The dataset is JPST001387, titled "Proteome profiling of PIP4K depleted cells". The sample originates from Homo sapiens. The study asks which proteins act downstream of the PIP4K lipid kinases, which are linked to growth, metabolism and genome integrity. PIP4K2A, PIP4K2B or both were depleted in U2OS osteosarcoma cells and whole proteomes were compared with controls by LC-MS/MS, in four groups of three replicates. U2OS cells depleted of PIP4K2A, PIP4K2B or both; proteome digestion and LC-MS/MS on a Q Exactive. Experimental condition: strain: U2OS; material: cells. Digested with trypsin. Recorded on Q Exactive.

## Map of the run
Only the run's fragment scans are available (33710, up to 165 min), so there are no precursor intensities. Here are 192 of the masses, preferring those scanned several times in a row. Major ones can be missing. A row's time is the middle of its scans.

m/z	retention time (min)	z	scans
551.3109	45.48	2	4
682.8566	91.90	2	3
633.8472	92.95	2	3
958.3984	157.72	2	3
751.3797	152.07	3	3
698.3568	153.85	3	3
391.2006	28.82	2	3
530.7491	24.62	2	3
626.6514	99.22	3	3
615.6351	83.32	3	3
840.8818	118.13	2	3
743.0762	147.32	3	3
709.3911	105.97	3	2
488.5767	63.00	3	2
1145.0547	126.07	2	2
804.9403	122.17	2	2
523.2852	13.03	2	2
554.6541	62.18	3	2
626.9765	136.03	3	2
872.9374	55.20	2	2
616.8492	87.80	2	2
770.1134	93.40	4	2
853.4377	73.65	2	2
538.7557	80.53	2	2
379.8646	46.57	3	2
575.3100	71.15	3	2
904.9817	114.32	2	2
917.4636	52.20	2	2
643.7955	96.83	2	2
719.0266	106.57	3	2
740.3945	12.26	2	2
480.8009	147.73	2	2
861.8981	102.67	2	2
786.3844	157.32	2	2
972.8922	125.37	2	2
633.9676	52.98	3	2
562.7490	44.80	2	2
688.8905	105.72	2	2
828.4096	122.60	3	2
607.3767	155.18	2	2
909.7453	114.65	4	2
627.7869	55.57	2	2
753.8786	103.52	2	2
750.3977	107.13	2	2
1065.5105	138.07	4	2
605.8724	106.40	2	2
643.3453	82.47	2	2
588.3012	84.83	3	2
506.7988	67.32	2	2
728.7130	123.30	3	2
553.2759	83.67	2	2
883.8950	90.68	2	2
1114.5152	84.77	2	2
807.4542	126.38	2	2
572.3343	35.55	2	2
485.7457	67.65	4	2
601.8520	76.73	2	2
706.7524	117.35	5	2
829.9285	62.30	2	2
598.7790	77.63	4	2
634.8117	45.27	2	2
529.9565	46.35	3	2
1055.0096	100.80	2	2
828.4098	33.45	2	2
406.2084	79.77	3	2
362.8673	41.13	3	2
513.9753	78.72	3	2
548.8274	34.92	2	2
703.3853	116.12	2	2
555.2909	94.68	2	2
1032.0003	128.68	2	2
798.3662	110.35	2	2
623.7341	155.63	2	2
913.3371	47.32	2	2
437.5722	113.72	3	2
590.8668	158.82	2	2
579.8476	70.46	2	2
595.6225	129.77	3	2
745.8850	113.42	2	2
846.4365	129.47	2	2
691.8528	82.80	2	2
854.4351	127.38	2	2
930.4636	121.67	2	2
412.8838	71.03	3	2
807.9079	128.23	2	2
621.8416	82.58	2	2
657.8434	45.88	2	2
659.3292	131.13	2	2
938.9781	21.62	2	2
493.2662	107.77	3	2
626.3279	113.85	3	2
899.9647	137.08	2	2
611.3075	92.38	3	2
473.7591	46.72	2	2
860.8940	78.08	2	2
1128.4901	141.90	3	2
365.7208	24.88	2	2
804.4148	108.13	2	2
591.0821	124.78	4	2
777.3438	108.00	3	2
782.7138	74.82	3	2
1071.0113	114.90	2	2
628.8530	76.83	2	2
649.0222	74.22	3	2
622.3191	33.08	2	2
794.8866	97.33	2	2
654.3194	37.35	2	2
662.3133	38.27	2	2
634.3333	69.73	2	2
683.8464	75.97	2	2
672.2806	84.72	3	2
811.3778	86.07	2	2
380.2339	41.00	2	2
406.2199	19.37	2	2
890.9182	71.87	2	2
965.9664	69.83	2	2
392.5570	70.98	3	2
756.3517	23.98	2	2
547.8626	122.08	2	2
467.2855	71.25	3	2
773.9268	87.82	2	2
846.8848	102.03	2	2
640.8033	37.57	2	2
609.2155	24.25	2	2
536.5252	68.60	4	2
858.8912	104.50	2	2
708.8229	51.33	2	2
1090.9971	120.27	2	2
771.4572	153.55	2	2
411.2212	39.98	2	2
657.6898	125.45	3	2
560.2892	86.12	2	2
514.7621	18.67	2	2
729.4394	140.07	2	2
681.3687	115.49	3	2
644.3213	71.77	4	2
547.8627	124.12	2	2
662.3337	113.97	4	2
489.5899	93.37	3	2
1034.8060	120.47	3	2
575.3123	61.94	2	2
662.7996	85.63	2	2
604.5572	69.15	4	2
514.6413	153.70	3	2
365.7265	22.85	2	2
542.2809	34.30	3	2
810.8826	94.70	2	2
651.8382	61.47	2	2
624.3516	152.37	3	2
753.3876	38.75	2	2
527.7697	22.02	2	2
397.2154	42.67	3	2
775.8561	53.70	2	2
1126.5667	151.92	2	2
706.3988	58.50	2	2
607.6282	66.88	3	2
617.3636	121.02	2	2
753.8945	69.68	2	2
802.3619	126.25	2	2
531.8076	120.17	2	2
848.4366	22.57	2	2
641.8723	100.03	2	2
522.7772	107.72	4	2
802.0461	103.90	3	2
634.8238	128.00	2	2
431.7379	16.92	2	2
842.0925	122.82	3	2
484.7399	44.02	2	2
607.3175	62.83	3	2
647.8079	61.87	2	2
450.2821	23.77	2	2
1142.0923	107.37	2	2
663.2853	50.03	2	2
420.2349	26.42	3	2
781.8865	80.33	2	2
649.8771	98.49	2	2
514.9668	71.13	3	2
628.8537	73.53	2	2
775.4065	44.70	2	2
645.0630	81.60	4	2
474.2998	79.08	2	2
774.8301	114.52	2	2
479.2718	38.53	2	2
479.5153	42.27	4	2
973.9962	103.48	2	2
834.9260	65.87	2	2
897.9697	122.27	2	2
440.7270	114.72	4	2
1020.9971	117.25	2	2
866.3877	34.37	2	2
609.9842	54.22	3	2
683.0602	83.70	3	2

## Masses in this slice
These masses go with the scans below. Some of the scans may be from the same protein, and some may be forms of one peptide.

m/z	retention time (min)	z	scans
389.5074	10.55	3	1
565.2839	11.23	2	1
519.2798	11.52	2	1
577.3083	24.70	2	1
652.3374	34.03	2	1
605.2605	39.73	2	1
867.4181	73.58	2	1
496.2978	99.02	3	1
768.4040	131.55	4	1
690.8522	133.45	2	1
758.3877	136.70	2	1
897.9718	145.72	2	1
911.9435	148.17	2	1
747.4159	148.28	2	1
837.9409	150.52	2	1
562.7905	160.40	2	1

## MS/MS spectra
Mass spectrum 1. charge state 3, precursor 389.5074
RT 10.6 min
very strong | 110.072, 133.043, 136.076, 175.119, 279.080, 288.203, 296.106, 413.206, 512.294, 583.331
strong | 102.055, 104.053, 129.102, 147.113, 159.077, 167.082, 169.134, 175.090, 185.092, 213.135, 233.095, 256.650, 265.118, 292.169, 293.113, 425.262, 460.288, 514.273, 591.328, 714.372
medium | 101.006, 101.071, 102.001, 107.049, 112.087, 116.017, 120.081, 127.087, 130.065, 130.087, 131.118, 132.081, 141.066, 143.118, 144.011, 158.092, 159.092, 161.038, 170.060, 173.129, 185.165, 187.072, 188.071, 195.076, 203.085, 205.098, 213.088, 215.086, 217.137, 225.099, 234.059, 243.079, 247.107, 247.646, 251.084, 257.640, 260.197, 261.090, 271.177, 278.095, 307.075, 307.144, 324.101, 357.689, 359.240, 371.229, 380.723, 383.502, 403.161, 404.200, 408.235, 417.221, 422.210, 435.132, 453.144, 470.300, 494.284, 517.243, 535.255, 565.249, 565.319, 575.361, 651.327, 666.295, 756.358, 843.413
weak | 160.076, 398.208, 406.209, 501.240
Explained peaks:
ion	m/z
y1	175.119
y2	288.203
y3	425.262
y3++	213.135
y4	512.294
y4++	256.650
y5	583.331
y5++	292.169
y6	714.372
y6++	357.689
y7	843.413
y7++	422.210
b2	324.101
b3	453.144
y1-NH3	158.092
y2-NH3	271.177
y3-NH3	408.235
y4-H2O	494.284
y4-H2O++	247.646
y5-H2O	565.319
y7-H2O++	413.206
b3-H2O	435.132
a1	133.043
a2	296.106
p-H2O+++	383.502
internal AS-H2O	141.066
internal AS	159.077
internal MA-CO	175.090
internal MA	203.085
internal SH	225.099
internal EM-CO	233.095
internal EM-H2O	243.079
internal EM	261.090
internal YE-CO	265.118
internal YE	293.113
E immonium	102.055
M immonium	104.053
H immonium	110.072
R-NH3 immonium	112.087
Y immonium	136.076
Plausible peptides: {"C[Carbamidomethyl]YEMASHLR": "99%"}
Protein: Profilin-1 (PFN1, P07737)

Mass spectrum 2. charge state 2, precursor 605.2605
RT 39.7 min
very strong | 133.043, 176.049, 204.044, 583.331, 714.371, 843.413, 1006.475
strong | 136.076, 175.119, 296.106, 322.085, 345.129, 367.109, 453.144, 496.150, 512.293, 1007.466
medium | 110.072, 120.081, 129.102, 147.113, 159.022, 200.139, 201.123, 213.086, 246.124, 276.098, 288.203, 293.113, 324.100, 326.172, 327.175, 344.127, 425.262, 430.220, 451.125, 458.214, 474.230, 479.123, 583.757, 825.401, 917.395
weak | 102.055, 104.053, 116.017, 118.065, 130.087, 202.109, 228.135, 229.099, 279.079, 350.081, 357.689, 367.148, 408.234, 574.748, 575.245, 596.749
Relative to scan 1, this peptide measures about 43.01 Da heavier. The peaks in common include that scan's y1, y2, y3, y4, y5, y6, y6++ and y7. Shifted by that mass: scan 1's b2 to 367.109, b3 to 496.150.
Explained peaks:
ion	m/z
y1	175.119
y2	288.203
y3	425.262
y4	512.293
y5	583.331
y6	714.371
y6++	357.689
y7	843.413
y8	1006.475
b1	204.044
b2	367.109
b3	496.150
y3-NH3	408.234
y7-H2O	825.401
a1	176.049
p-NH3++	596.749
internal YE	293.113
E immonium	102.055
M immonium	104.053
H immonium	110.072
C(cam) immonium	133.043
Y immonium	136.076
Plausible peptides: {"[Carbamyl]-C[Carbamidomethyl]YEMASHLR": "90%"}
Protein: Profilin-1 (PFN1, P07737)

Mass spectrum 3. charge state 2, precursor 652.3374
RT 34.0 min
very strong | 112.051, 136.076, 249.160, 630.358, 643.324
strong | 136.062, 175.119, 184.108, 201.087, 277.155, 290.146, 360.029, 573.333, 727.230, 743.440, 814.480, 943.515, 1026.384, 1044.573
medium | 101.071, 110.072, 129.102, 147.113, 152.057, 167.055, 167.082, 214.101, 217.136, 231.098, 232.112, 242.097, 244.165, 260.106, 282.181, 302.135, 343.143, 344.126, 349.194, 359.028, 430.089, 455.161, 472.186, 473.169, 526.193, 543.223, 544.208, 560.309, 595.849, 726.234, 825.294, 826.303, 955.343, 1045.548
Explained peaks:
ion	m/z
y1	175.119
y5	573.333
y6	630.358
y7	743.440
y8	814.480
y9	943.515
y10	1044.573
b2	260.106
b2-H2O	242.097
b3-H2O	343.143
b3-NH3	344.126
b4-H2O	472.186
b4-NH3	473.169
b5-H2O	543.223
b5-NH3	544.208
a1	101.071
a2	232.112
p-H2O++	643.324
internal TEA	302.135
Plausible peptides: {"QMTEAIGPSTIR": "99%"}
Protein: Major vault protein (MVP, Q14764)

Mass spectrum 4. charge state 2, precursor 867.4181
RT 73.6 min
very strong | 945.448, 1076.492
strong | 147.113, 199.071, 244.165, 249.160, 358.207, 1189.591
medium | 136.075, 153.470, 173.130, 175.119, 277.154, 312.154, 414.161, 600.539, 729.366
Explained peaks:
ion	m/z
y1	147.113
y2	244.165
y3	358.207
y8	945.448
y9	1076.492
y10	1189.591
b3-H2O	312.154
a2	173.130
Plausible peptides: {"LSESGAIMTDLEENPK": "90%"}
Protein: Phosducin-like protein 3 (PDCL3, Q9H2J4)

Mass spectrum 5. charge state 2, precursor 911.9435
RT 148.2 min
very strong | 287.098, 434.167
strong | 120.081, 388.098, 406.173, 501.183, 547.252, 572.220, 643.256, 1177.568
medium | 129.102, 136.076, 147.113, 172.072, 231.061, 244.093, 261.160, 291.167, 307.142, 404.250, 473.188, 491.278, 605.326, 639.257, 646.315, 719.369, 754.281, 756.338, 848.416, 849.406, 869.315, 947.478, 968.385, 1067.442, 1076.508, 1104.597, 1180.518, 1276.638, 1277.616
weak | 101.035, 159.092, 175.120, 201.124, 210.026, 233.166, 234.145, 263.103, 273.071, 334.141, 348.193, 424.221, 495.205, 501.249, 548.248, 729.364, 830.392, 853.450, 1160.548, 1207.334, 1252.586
Explained peaks: none
Plausible peptides: unidentified

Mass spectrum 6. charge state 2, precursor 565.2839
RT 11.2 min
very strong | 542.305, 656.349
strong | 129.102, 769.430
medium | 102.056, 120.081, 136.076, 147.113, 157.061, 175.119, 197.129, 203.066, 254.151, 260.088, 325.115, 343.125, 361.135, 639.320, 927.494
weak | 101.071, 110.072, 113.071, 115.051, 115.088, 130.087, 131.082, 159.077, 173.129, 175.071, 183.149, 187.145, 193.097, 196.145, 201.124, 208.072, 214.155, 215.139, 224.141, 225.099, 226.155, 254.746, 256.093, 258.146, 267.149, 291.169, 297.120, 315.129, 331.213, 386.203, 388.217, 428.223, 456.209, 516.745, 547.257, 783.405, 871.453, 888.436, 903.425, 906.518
Explained peaks:
ion	m/z
y1	175.119
y5	542.305
y6	656.349
y7	769.430
y9	927.494
b2	203.066
b3	260.088
b4	361.135
y4-NH3	428.223
y6-NH3	639.320
b4-H2O	343.125
b5-H2O	456.209
a2	175.071
internal GT-CO	131.082
internal GT	159.077
internal TL-CO	187.145
internal TL-H2O	197.129
internal TL	215.139
internal GTLN	386.203
Plausible peptides: {"SDGTLNPNGVR": "99%"}
Protein: Acetoacetyl-CoA synthetase (AACS, Q86V21)

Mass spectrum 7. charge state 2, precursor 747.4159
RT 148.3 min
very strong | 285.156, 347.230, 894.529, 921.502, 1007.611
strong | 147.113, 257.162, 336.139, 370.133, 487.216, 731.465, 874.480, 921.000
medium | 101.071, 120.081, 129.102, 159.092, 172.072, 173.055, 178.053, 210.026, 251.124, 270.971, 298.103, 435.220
Explained peaks:
ion	m/z
y1	147.113
y3	347.230
y7	731.465
y8	894.529
y9	1007.611
b2	173.055
b5	487.216
y1-H2O	129.102
b4-H2O	370.133
Plausible peptides: {"DGTNVLYSALISLK": "90%"}
Protein: DnaJ homolog subfamily B member 5 (DNAJB5, O75953)

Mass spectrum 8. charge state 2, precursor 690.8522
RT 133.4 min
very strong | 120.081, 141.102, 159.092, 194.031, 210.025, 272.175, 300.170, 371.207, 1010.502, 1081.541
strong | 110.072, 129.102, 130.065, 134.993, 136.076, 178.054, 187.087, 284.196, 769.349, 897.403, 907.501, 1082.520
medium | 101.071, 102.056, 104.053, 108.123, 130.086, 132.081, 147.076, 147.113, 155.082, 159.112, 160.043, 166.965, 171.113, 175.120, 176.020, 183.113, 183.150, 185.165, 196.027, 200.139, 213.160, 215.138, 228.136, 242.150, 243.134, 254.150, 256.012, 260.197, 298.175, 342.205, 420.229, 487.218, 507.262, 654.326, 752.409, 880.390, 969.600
Explained peaks:
ion	m/z
y1	147.113
y2	260.197
y3	420.229
y4	507.262
y5	654.326
y6	769.349
y7	897.403
y8	1010.502
y9	1081.541
b2	300.170
b3	371.207
y1-H2O	129.102
y1-NH3	130.086
y7-NH3	880.390
a2	272.175
internal LQ	242.150
Q immonium	101.071
F immonium	120.081
W immonium	159.092
Plausible peptides: {"LWALQDFSC[Carbamidomethyl]LK": "99%"}
Protein: Transducin beta-like protein 3 (TBL3, Q12788)

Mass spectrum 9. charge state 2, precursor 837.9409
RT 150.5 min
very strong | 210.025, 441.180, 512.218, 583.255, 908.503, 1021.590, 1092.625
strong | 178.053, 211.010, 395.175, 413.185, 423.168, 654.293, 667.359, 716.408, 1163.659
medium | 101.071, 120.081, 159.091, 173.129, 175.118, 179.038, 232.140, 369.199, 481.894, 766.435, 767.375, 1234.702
Explained peaks:
ion	m/z
y1	175.118
y2	232.140
y3	369.199
y6	667.359
y7	766.435
y9	908.503
y10	1021.590
y11	1092.625
y12	1163.659
y13	1234.702
b4	441.180
b5	512.218
b6	583.255
b7	654.293
b8	767.375
b4-H2O	423.168
a4	413.185
Plausible peptides: {"C[Pyro-carbamidomethyl]PSIAAAIAAVNALHGR": "70%"}
Protein: RNA-binding protein 39 (RBM39, Q14498), if the peptide is right

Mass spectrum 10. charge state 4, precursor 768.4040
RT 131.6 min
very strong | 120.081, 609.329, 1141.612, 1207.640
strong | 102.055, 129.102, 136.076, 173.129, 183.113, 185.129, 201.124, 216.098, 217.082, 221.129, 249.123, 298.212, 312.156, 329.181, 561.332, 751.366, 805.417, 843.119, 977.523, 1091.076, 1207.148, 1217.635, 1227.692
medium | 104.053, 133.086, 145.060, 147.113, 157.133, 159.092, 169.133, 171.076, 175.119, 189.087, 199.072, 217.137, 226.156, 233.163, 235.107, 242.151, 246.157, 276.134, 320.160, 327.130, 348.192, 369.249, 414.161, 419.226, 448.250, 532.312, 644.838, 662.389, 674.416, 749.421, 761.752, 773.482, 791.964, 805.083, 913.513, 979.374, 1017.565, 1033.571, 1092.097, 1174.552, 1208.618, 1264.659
Explained peaks:
ion	m/z
y1	175.119
y4	448.250
y5	561.332
y6	674.416
y7	773.482
y9	1017.565
y11	1227.692
y18++	1033.571
y19++	1091.076
y20++	1141.612
y21++	1207.148
y21+++	805.083
b2	201.124
b2-H2O	183.113
b3-H2O	312.156
a2	173.129
internal SGA	216.098
internal GAI	242.151
internal SGAI	329.181
E immonium	102.055
M immonium	104.053
y21+++ isotope	805.417
y21++ isotope	1207.640
Plausible peptides: {"LSESGAIMTDLEENPKKPIEDVLLSSVR": "90%"}
Protein: Phosducin-like protein 3 (PDCL3, Q9H2J4)

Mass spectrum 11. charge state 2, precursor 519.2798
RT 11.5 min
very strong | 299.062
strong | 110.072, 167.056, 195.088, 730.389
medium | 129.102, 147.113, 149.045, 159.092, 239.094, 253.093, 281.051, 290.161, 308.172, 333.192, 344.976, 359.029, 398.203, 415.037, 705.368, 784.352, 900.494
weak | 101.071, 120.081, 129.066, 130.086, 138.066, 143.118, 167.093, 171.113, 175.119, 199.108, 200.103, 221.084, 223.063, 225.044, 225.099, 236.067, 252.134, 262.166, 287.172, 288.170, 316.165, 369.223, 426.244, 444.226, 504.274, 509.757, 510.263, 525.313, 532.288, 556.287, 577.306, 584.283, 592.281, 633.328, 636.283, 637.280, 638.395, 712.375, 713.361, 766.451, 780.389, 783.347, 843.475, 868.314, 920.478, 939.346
Explained peaks:
ion	m/z
y1	147.113
y2	333.192
y4	532.288
y6	730.389
y7	843.475
y8	900.494
b2	195.088
b3	308.172
b6	577.306
b7	705.368
y1-H2O	129.102
y1-NH3	130.086
y2-NH3	316.165
y3-NH3	444.226
y6-H2O	712.375
y6-NH3	713.361
b3-H2O	290.161
a2	167.093
internal PTAQ	398.203
internal PTAQW	584.283
Q immonium	101.071
H immonium	110.072
W immonium	159.092
Plausible peptides: {"HGIPTAQWK": "99%"}
Protein: Trifunctional purine biosynthetic protein adenosine-3 (GART, P22102)

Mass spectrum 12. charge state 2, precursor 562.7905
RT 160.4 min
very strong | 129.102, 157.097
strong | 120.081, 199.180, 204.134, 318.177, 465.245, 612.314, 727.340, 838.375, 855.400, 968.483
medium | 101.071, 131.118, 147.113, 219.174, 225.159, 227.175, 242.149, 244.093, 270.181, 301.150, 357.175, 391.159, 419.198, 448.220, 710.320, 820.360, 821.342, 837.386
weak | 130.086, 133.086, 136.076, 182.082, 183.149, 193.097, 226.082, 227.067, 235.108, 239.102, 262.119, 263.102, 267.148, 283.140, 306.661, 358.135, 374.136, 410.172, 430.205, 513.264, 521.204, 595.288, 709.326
Explained peaks:
ion	m/z
y1	147.113
y2	204.134
y3	318.177
y4	465.245
y5	612.314
y5++	306.661
y6	727.340
y7	855.400
y8	968.483
b1	157.097
b2	270.181
b4	513.264
y1-NH3	130.086
y3-NH3	301.150
y4-NH3	448.220
y5-NH3	595.288
y6-H2O	709.326
y6-NH3	710.320
y7-H2O	837.386
y7-NH3	838.375
y7-H2O++	419.198
a1	129.102
internal DF-CO	235.108
internal LQ	242.149
internal QD	244.093
internal FN	262.119
internal DF	263.102
internal LQD	357.175
internal QDF	391.159
internal DFF	410.172
Q immonium	101.071
F immonium	120.081
Plausible peptides: {"[Carbamyl]-LLQDFFNGK": "90%"}
Protein: Heat shock cognate 71 kDa protein (HSPA8, P11142) (or a close relative)

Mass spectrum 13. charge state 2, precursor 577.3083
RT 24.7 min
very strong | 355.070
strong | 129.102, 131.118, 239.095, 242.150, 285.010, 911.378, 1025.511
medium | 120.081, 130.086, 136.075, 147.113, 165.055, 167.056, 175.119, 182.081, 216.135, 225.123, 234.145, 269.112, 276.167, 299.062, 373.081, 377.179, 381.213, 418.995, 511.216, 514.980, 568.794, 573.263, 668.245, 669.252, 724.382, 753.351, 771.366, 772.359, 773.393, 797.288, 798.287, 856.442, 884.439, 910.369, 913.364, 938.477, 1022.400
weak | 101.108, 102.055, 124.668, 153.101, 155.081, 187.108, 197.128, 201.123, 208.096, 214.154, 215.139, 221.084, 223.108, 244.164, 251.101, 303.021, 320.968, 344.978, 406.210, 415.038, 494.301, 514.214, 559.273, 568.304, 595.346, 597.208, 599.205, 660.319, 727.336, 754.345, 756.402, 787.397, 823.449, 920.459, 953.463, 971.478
Explained peaks:
ion	m/z
y1	147.113
y2	234.145
y3	381.213
y4	494.301
y5	595.346
y6	724.382
y7	823.449
y8	938.477
y9	1025.511
b2	216.135
b5	559.273
b6	660.319
b7	773.393
b8	920.459
y1-H2O	129.102
y1-NH3	130.086
a1	101.108
p-H2O++	568.304
p-NH3++	568.794
E immonium	102.055
F immonium	120.081
Plausible peptides: {"KSDVETIFSK": "99%"}
Protein: RNA-binding protein Raly (RALY, Q9UKM9)

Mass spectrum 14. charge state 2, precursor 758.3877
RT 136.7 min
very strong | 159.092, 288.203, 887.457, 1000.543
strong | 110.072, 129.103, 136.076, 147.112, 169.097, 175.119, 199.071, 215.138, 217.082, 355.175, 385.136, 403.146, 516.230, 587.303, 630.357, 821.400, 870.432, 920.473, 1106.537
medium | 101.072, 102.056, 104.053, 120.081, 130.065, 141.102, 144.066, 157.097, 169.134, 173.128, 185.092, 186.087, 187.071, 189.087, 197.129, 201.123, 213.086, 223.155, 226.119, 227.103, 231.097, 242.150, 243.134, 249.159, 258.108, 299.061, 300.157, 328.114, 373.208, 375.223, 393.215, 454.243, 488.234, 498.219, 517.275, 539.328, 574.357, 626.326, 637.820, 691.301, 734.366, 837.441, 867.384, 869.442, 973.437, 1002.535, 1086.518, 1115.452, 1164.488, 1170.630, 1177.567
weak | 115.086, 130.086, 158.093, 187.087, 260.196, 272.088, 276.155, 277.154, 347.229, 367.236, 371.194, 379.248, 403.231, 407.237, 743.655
Explained peaks:
ion	m/z
y1	175.119
y2	288.203
y3	403.231
y4	517.275
y5	630.357
y7	887.457
y8	1000.543
b2	217.082
b4	403.146
b5	516.230
y1-NH3	158.093
y6-H2O++	371.194
y7-H2O	869.442
y7-NH3	870.432
b2-H2O	199.071
b3-H2O	328.114
b4-H2O	385.136
b5-H2O	498.219
a2	189.087
a5	488.234
internal EG	187.071
internal TE-H2O	213.086
internal EI-CO	215.138
internal TE	231.097
internal IQ	242.150
internal EI	243.134
internal QE	258.108
internal EGL	300.157
Q immonium	101.072
E immonium	102.056
Plausible peptides: {"DTEGLIQEINDLR": "99%"}
Protein: Liprin-beta-1 (PPFIBP1, Q86W92)

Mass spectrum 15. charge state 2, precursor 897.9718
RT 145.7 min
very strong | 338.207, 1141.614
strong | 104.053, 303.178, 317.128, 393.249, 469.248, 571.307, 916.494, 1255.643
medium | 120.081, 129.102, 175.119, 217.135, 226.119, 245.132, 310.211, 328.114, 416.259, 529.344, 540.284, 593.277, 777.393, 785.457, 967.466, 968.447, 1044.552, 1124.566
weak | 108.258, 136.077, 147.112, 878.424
Explained peaks:
ion	m/z
y1	175.119
y2	303.178
y3	416.259
y4	529.344
y6	785.457
y7	916.494
y8	1044.552
y9	1141.614
y9++	571.307
y10	1255.643
b3	338.207
b4	469.248
b5	540.284
y9-NH3	1124.566
y13-NH3++	777.393
a3	310.211
internal IM-CO	217.135
internal PQ	226.119
internal IM	245.132
internal MAN	317.128
M immonium	104.053
Plausible peptides: {"[Gln->pyro-Glu]-QLIMANPQMQQLIQR": "99%"}
Protein: Ubiquilin-1 (UBQLN1, Q9UMX0) (or a close relative)

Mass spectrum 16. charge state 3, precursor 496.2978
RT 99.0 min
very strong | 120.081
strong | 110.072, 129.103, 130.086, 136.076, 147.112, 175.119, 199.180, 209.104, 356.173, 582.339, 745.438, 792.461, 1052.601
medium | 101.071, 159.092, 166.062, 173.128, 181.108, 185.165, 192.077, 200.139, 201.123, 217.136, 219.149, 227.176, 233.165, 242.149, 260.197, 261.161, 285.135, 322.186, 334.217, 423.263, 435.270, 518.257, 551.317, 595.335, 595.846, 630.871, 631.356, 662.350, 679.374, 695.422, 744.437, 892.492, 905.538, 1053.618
Explained peaks:
ion	m/z
y1	147.112
y2	260.197
y3	423.263
y4	551.317
y5	679.374
y6	792.461
y7	905.538
y8	1052.601
y9++	595.335
b2	227.176
b4	435.270
b5	582.339
b6	695.422
y1-H2O	129.103
y1-NH3	130.086
y5-NH3	662.350
a2	199.180
internal AH-CO	181.108
internal AH	209.104
internal FL-CO	233.165
internal IQ	242.149
internal FL	261.161
internal HF	285.135
internal IAH	322.186
internal AHF	356.173
Q immonium	101.071
H immonium	110.072
F immonium	120.081
Y immonium	136.076
Plausible peptides: {"IIAHFLIQQYLK": "99%"}
Protein: ATP-dependent DNA helicase Q1 (RECQL, P46063)

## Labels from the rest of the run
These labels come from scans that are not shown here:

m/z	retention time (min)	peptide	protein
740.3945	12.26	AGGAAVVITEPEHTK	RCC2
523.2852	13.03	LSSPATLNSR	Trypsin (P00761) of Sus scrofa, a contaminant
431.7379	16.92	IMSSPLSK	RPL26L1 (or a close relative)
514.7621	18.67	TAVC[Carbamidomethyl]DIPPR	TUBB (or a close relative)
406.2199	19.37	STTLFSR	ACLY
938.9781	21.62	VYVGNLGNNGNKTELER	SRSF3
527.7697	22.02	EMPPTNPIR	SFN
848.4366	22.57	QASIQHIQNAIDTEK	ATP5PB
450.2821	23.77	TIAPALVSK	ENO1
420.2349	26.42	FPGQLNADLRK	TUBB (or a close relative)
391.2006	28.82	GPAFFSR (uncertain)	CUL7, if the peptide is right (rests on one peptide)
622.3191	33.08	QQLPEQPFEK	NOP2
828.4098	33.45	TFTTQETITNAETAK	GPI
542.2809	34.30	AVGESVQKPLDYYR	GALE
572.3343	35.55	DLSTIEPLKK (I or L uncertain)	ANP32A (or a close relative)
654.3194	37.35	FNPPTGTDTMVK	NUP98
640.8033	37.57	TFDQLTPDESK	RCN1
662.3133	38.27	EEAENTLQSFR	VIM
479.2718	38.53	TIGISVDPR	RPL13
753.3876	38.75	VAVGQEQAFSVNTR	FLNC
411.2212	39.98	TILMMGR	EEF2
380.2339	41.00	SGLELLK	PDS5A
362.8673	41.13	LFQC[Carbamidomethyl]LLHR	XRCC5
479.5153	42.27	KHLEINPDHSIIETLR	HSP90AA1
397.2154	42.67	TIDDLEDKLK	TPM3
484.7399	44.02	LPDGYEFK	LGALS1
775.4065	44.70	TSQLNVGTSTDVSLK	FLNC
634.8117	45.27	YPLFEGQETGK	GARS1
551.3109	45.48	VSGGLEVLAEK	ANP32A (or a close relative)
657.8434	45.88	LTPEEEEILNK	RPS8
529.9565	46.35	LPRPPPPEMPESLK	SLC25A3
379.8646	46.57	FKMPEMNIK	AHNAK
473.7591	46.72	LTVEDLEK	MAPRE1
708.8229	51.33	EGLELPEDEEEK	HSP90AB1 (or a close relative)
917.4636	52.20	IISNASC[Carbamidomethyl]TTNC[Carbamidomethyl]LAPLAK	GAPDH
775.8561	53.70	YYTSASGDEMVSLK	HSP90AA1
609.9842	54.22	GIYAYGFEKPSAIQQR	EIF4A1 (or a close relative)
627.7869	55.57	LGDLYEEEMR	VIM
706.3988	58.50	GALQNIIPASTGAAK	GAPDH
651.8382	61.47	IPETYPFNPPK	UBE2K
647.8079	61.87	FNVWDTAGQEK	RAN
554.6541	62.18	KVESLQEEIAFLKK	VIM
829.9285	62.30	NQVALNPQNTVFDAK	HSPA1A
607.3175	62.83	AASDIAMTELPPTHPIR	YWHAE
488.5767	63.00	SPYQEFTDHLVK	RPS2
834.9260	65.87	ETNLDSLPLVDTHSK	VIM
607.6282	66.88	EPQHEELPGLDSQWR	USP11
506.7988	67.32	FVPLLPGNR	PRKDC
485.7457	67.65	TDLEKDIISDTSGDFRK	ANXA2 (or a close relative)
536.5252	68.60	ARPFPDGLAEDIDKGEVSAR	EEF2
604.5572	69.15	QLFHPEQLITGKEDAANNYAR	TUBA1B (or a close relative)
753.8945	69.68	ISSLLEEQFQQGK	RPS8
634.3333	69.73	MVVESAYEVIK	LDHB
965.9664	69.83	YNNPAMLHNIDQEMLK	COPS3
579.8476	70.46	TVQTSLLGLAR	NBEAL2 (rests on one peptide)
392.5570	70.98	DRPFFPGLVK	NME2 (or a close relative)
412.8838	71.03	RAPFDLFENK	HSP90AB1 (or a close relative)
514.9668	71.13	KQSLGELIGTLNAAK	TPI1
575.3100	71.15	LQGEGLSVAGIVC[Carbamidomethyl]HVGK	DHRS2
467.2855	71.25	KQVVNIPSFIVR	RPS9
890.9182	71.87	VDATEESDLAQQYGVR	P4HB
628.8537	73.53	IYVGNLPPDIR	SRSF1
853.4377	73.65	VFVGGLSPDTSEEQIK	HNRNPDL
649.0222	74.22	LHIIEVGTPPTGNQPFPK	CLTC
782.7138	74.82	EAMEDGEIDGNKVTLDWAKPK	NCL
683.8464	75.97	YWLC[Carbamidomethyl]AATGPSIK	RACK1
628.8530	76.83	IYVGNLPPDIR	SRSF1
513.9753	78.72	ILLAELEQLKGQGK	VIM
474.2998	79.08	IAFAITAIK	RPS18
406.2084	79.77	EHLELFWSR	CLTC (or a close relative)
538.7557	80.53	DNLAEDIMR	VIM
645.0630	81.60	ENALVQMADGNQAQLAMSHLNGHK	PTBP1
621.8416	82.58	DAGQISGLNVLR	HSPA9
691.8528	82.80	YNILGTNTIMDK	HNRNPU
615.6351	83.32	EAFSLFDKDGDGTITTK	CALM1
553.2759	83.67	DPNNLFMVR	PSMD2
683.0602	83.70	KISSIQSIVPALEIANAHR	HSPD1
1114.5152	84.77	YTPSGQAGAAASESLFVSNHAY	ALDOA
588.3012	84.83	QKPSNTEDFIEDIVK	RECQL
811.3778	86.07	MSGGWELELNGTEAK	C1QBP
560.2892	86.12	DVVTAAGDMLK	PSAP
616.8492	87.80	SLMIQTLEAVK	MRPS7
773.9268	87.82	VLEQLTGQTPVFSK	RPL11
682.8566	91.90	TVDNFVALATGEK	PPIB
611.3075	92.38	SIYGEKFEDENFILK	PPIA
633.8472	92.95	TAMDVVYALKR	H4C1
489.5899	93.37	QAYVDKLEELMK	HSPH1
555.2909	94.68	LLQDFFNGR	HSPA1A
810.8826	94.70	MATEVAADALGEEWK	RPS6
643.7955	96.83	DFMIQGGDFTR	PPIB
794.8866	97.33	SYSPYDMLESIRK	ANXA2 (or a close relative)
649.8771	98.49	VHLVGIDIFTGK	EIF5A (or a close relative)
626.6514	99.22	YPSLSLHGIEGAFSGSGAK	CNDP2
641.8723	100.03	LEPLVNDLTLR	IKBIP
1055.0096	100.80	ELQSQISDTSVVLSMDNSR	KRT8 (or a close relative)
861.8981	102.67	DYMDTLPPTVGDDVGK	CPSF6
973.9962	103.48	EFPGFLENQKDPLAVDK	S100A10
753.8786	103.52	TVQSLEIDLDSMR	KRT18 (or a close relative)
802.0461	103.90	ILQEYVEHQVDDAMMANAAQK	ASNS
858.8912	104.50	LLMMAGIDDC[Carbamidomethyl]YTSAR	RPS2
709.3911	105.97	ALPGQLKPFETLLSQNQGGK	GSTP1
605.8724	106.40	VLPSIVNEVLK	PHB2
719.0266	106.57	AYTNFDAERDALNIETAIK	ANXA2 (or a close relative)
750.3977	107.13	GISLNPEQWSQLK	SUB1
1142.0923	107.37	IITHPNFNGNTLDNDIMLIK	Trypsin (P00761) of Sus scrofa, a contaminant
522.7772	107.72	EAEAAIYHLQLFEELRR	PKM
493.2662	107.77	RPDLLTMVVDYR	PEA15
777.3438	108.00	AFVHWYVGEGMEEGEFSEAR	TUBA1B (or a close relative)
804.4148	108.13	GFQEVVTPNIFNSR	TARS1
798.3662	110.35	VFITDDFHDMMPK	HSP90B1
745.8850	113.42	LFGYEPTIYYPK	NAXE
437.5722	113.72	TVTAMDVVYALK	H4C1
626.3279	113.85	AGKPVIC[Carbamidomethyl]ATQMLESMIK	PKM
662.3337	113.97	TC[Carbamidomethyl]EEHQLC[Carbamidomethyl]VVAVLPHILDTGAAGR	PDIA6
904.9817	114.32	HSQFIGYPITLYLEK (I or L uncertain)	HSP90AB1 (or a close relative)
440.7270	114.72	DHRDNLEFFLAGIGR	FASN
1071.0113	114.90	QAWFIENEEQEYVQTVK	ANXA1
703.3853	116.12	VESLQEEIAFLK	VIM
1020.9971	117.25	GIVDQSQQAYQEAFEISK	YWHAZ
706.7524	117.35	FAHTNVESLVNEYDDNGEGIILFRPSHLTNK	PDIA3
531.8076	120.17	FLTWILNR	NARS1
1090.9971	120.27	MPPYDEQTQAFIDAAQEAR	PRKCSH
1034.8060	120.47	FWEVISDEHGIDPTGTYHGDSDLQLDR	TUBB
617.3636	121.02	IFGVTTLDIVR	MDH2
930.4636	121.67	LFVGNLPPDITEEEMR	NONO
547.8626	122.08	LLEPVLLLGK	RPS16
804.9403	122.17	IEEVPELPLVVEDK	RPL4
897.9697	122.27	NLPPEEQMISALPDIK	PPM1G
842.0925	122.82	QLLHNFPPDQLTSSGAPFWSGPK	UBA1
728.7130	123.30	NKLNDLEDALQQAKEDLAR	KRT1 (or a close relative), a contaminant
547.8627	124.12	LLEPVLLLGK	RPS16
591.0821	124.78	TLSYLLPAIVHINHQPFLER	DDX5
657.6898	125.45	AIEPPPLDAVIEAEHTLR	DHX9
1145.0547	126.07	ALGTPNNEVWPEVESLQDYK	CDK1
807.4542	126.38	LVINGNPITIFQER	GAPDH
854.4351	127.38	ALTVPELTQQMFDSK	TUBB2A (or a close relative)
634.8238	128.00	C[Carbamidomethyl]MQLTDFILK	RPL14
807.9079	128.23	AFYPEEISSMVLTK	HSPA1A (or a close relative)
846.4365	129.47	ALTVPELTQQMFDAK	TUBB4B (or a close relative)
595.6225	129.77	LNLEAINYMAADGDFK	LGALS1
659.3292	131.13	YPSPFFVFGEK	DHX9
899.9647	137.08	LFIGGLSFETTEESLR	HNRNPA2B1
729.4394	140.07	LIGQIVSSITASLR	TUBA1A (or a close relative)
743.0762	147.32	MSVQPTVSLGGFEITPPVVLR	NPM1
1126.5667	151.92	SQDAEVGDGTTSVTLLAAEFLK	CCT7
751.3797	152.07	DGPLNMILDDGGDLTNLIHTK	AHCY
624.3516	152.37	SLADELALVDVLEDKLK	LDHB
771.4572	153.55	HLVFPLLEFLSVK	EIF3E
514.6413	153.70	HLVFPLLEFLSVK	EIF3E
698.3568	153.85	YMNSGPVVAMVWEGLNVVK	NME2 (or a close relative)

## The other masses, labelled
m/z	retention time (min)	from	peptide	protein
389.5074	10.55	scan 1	C[Carbamidomethyl]YEMASHLR	PFN1
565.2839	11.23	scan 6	SDGTLNPNGVR	AACS
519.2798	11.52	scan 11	HGIPTAQWK	GART
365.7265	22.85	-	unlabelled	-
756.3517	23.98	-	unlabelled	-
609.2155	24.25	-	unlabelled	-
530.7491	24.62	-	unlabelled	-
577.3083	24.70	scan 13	KSDVETIFSK	RALY
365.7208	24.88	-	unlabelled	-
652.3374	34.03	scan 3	QMTEAIGPSTIR	MVP
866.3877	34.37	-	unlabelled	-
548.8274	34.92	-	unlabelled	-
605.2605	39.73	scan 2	[Carbamyl]-C[Carbamidomethyl]YEMASHLR	PFN1
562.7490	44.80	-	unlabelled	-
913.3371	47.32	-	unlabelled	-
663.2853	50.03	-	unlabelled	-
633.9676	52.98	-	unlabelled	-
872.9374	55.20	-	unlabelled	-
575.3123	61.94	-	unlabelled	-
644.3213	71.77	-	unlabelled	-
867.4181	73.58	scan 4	LSESGAIMTDLEENPK	PDCL3
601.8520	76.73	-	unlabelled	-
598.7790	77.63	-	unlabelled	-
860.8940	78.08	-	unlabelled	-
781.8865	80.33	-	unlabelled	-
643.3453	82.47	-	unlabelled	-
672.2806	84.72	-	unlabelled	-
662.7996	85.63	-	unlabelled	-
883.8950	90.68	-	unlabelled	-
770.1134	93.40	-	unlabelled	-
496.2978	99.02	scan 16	IIAHFLIQQYLK	RECQL
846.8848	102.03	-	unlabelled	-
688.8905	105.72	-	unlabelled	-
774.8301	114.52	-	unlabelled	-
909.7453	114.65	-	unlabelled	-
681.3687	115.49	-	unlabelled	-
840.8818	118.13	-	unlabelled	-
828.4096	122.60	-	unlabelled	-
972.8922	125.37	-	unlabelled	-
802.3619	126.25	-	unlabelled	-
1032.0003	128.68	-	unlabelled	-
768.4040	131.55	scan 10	LSESGAIMTDLEENPKKPIEDVLLSSVR	PDCL3
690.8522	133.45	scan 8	LWALQDFSC[Carbamidomethyl]LK	TBL3
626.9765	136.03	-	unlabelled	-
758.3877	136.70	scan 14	DTEGLIQEINDLR	PPFIBP1
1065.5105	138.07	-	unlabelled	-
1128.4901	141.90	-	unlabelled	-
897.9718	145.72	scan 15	[Gln->pyro-Glu]-QLIMANPQMQQLIQR	UBQLN1 (or a close relative)
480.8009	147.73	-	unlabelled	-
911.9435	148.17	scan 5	unlabelled	-
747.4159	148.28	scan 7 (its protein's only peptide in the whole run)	DGTNVLYSALISLK	DNAJB5 (rests on one peptide)
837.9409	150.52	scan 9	C[Pyro-carbamidomethyl]PSIAAAIAAVNALHGR (uncertain)	RBM39, if the peptide is right
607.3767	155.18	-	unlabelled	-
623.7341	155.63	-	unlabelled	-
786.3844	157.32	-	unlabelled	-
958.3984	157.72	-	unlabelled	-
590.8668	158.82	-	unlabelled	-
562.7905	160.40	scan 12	[Carbamyl]-LLQDFFNGK	HSPA8 (or a close relative)

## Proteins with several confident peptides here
- Scans 4 and 10: 2 peptides of Phosducin-like protein 3 (PDCL3, Q9H2J4). These scans cover residues 198-225 of its 239 residues.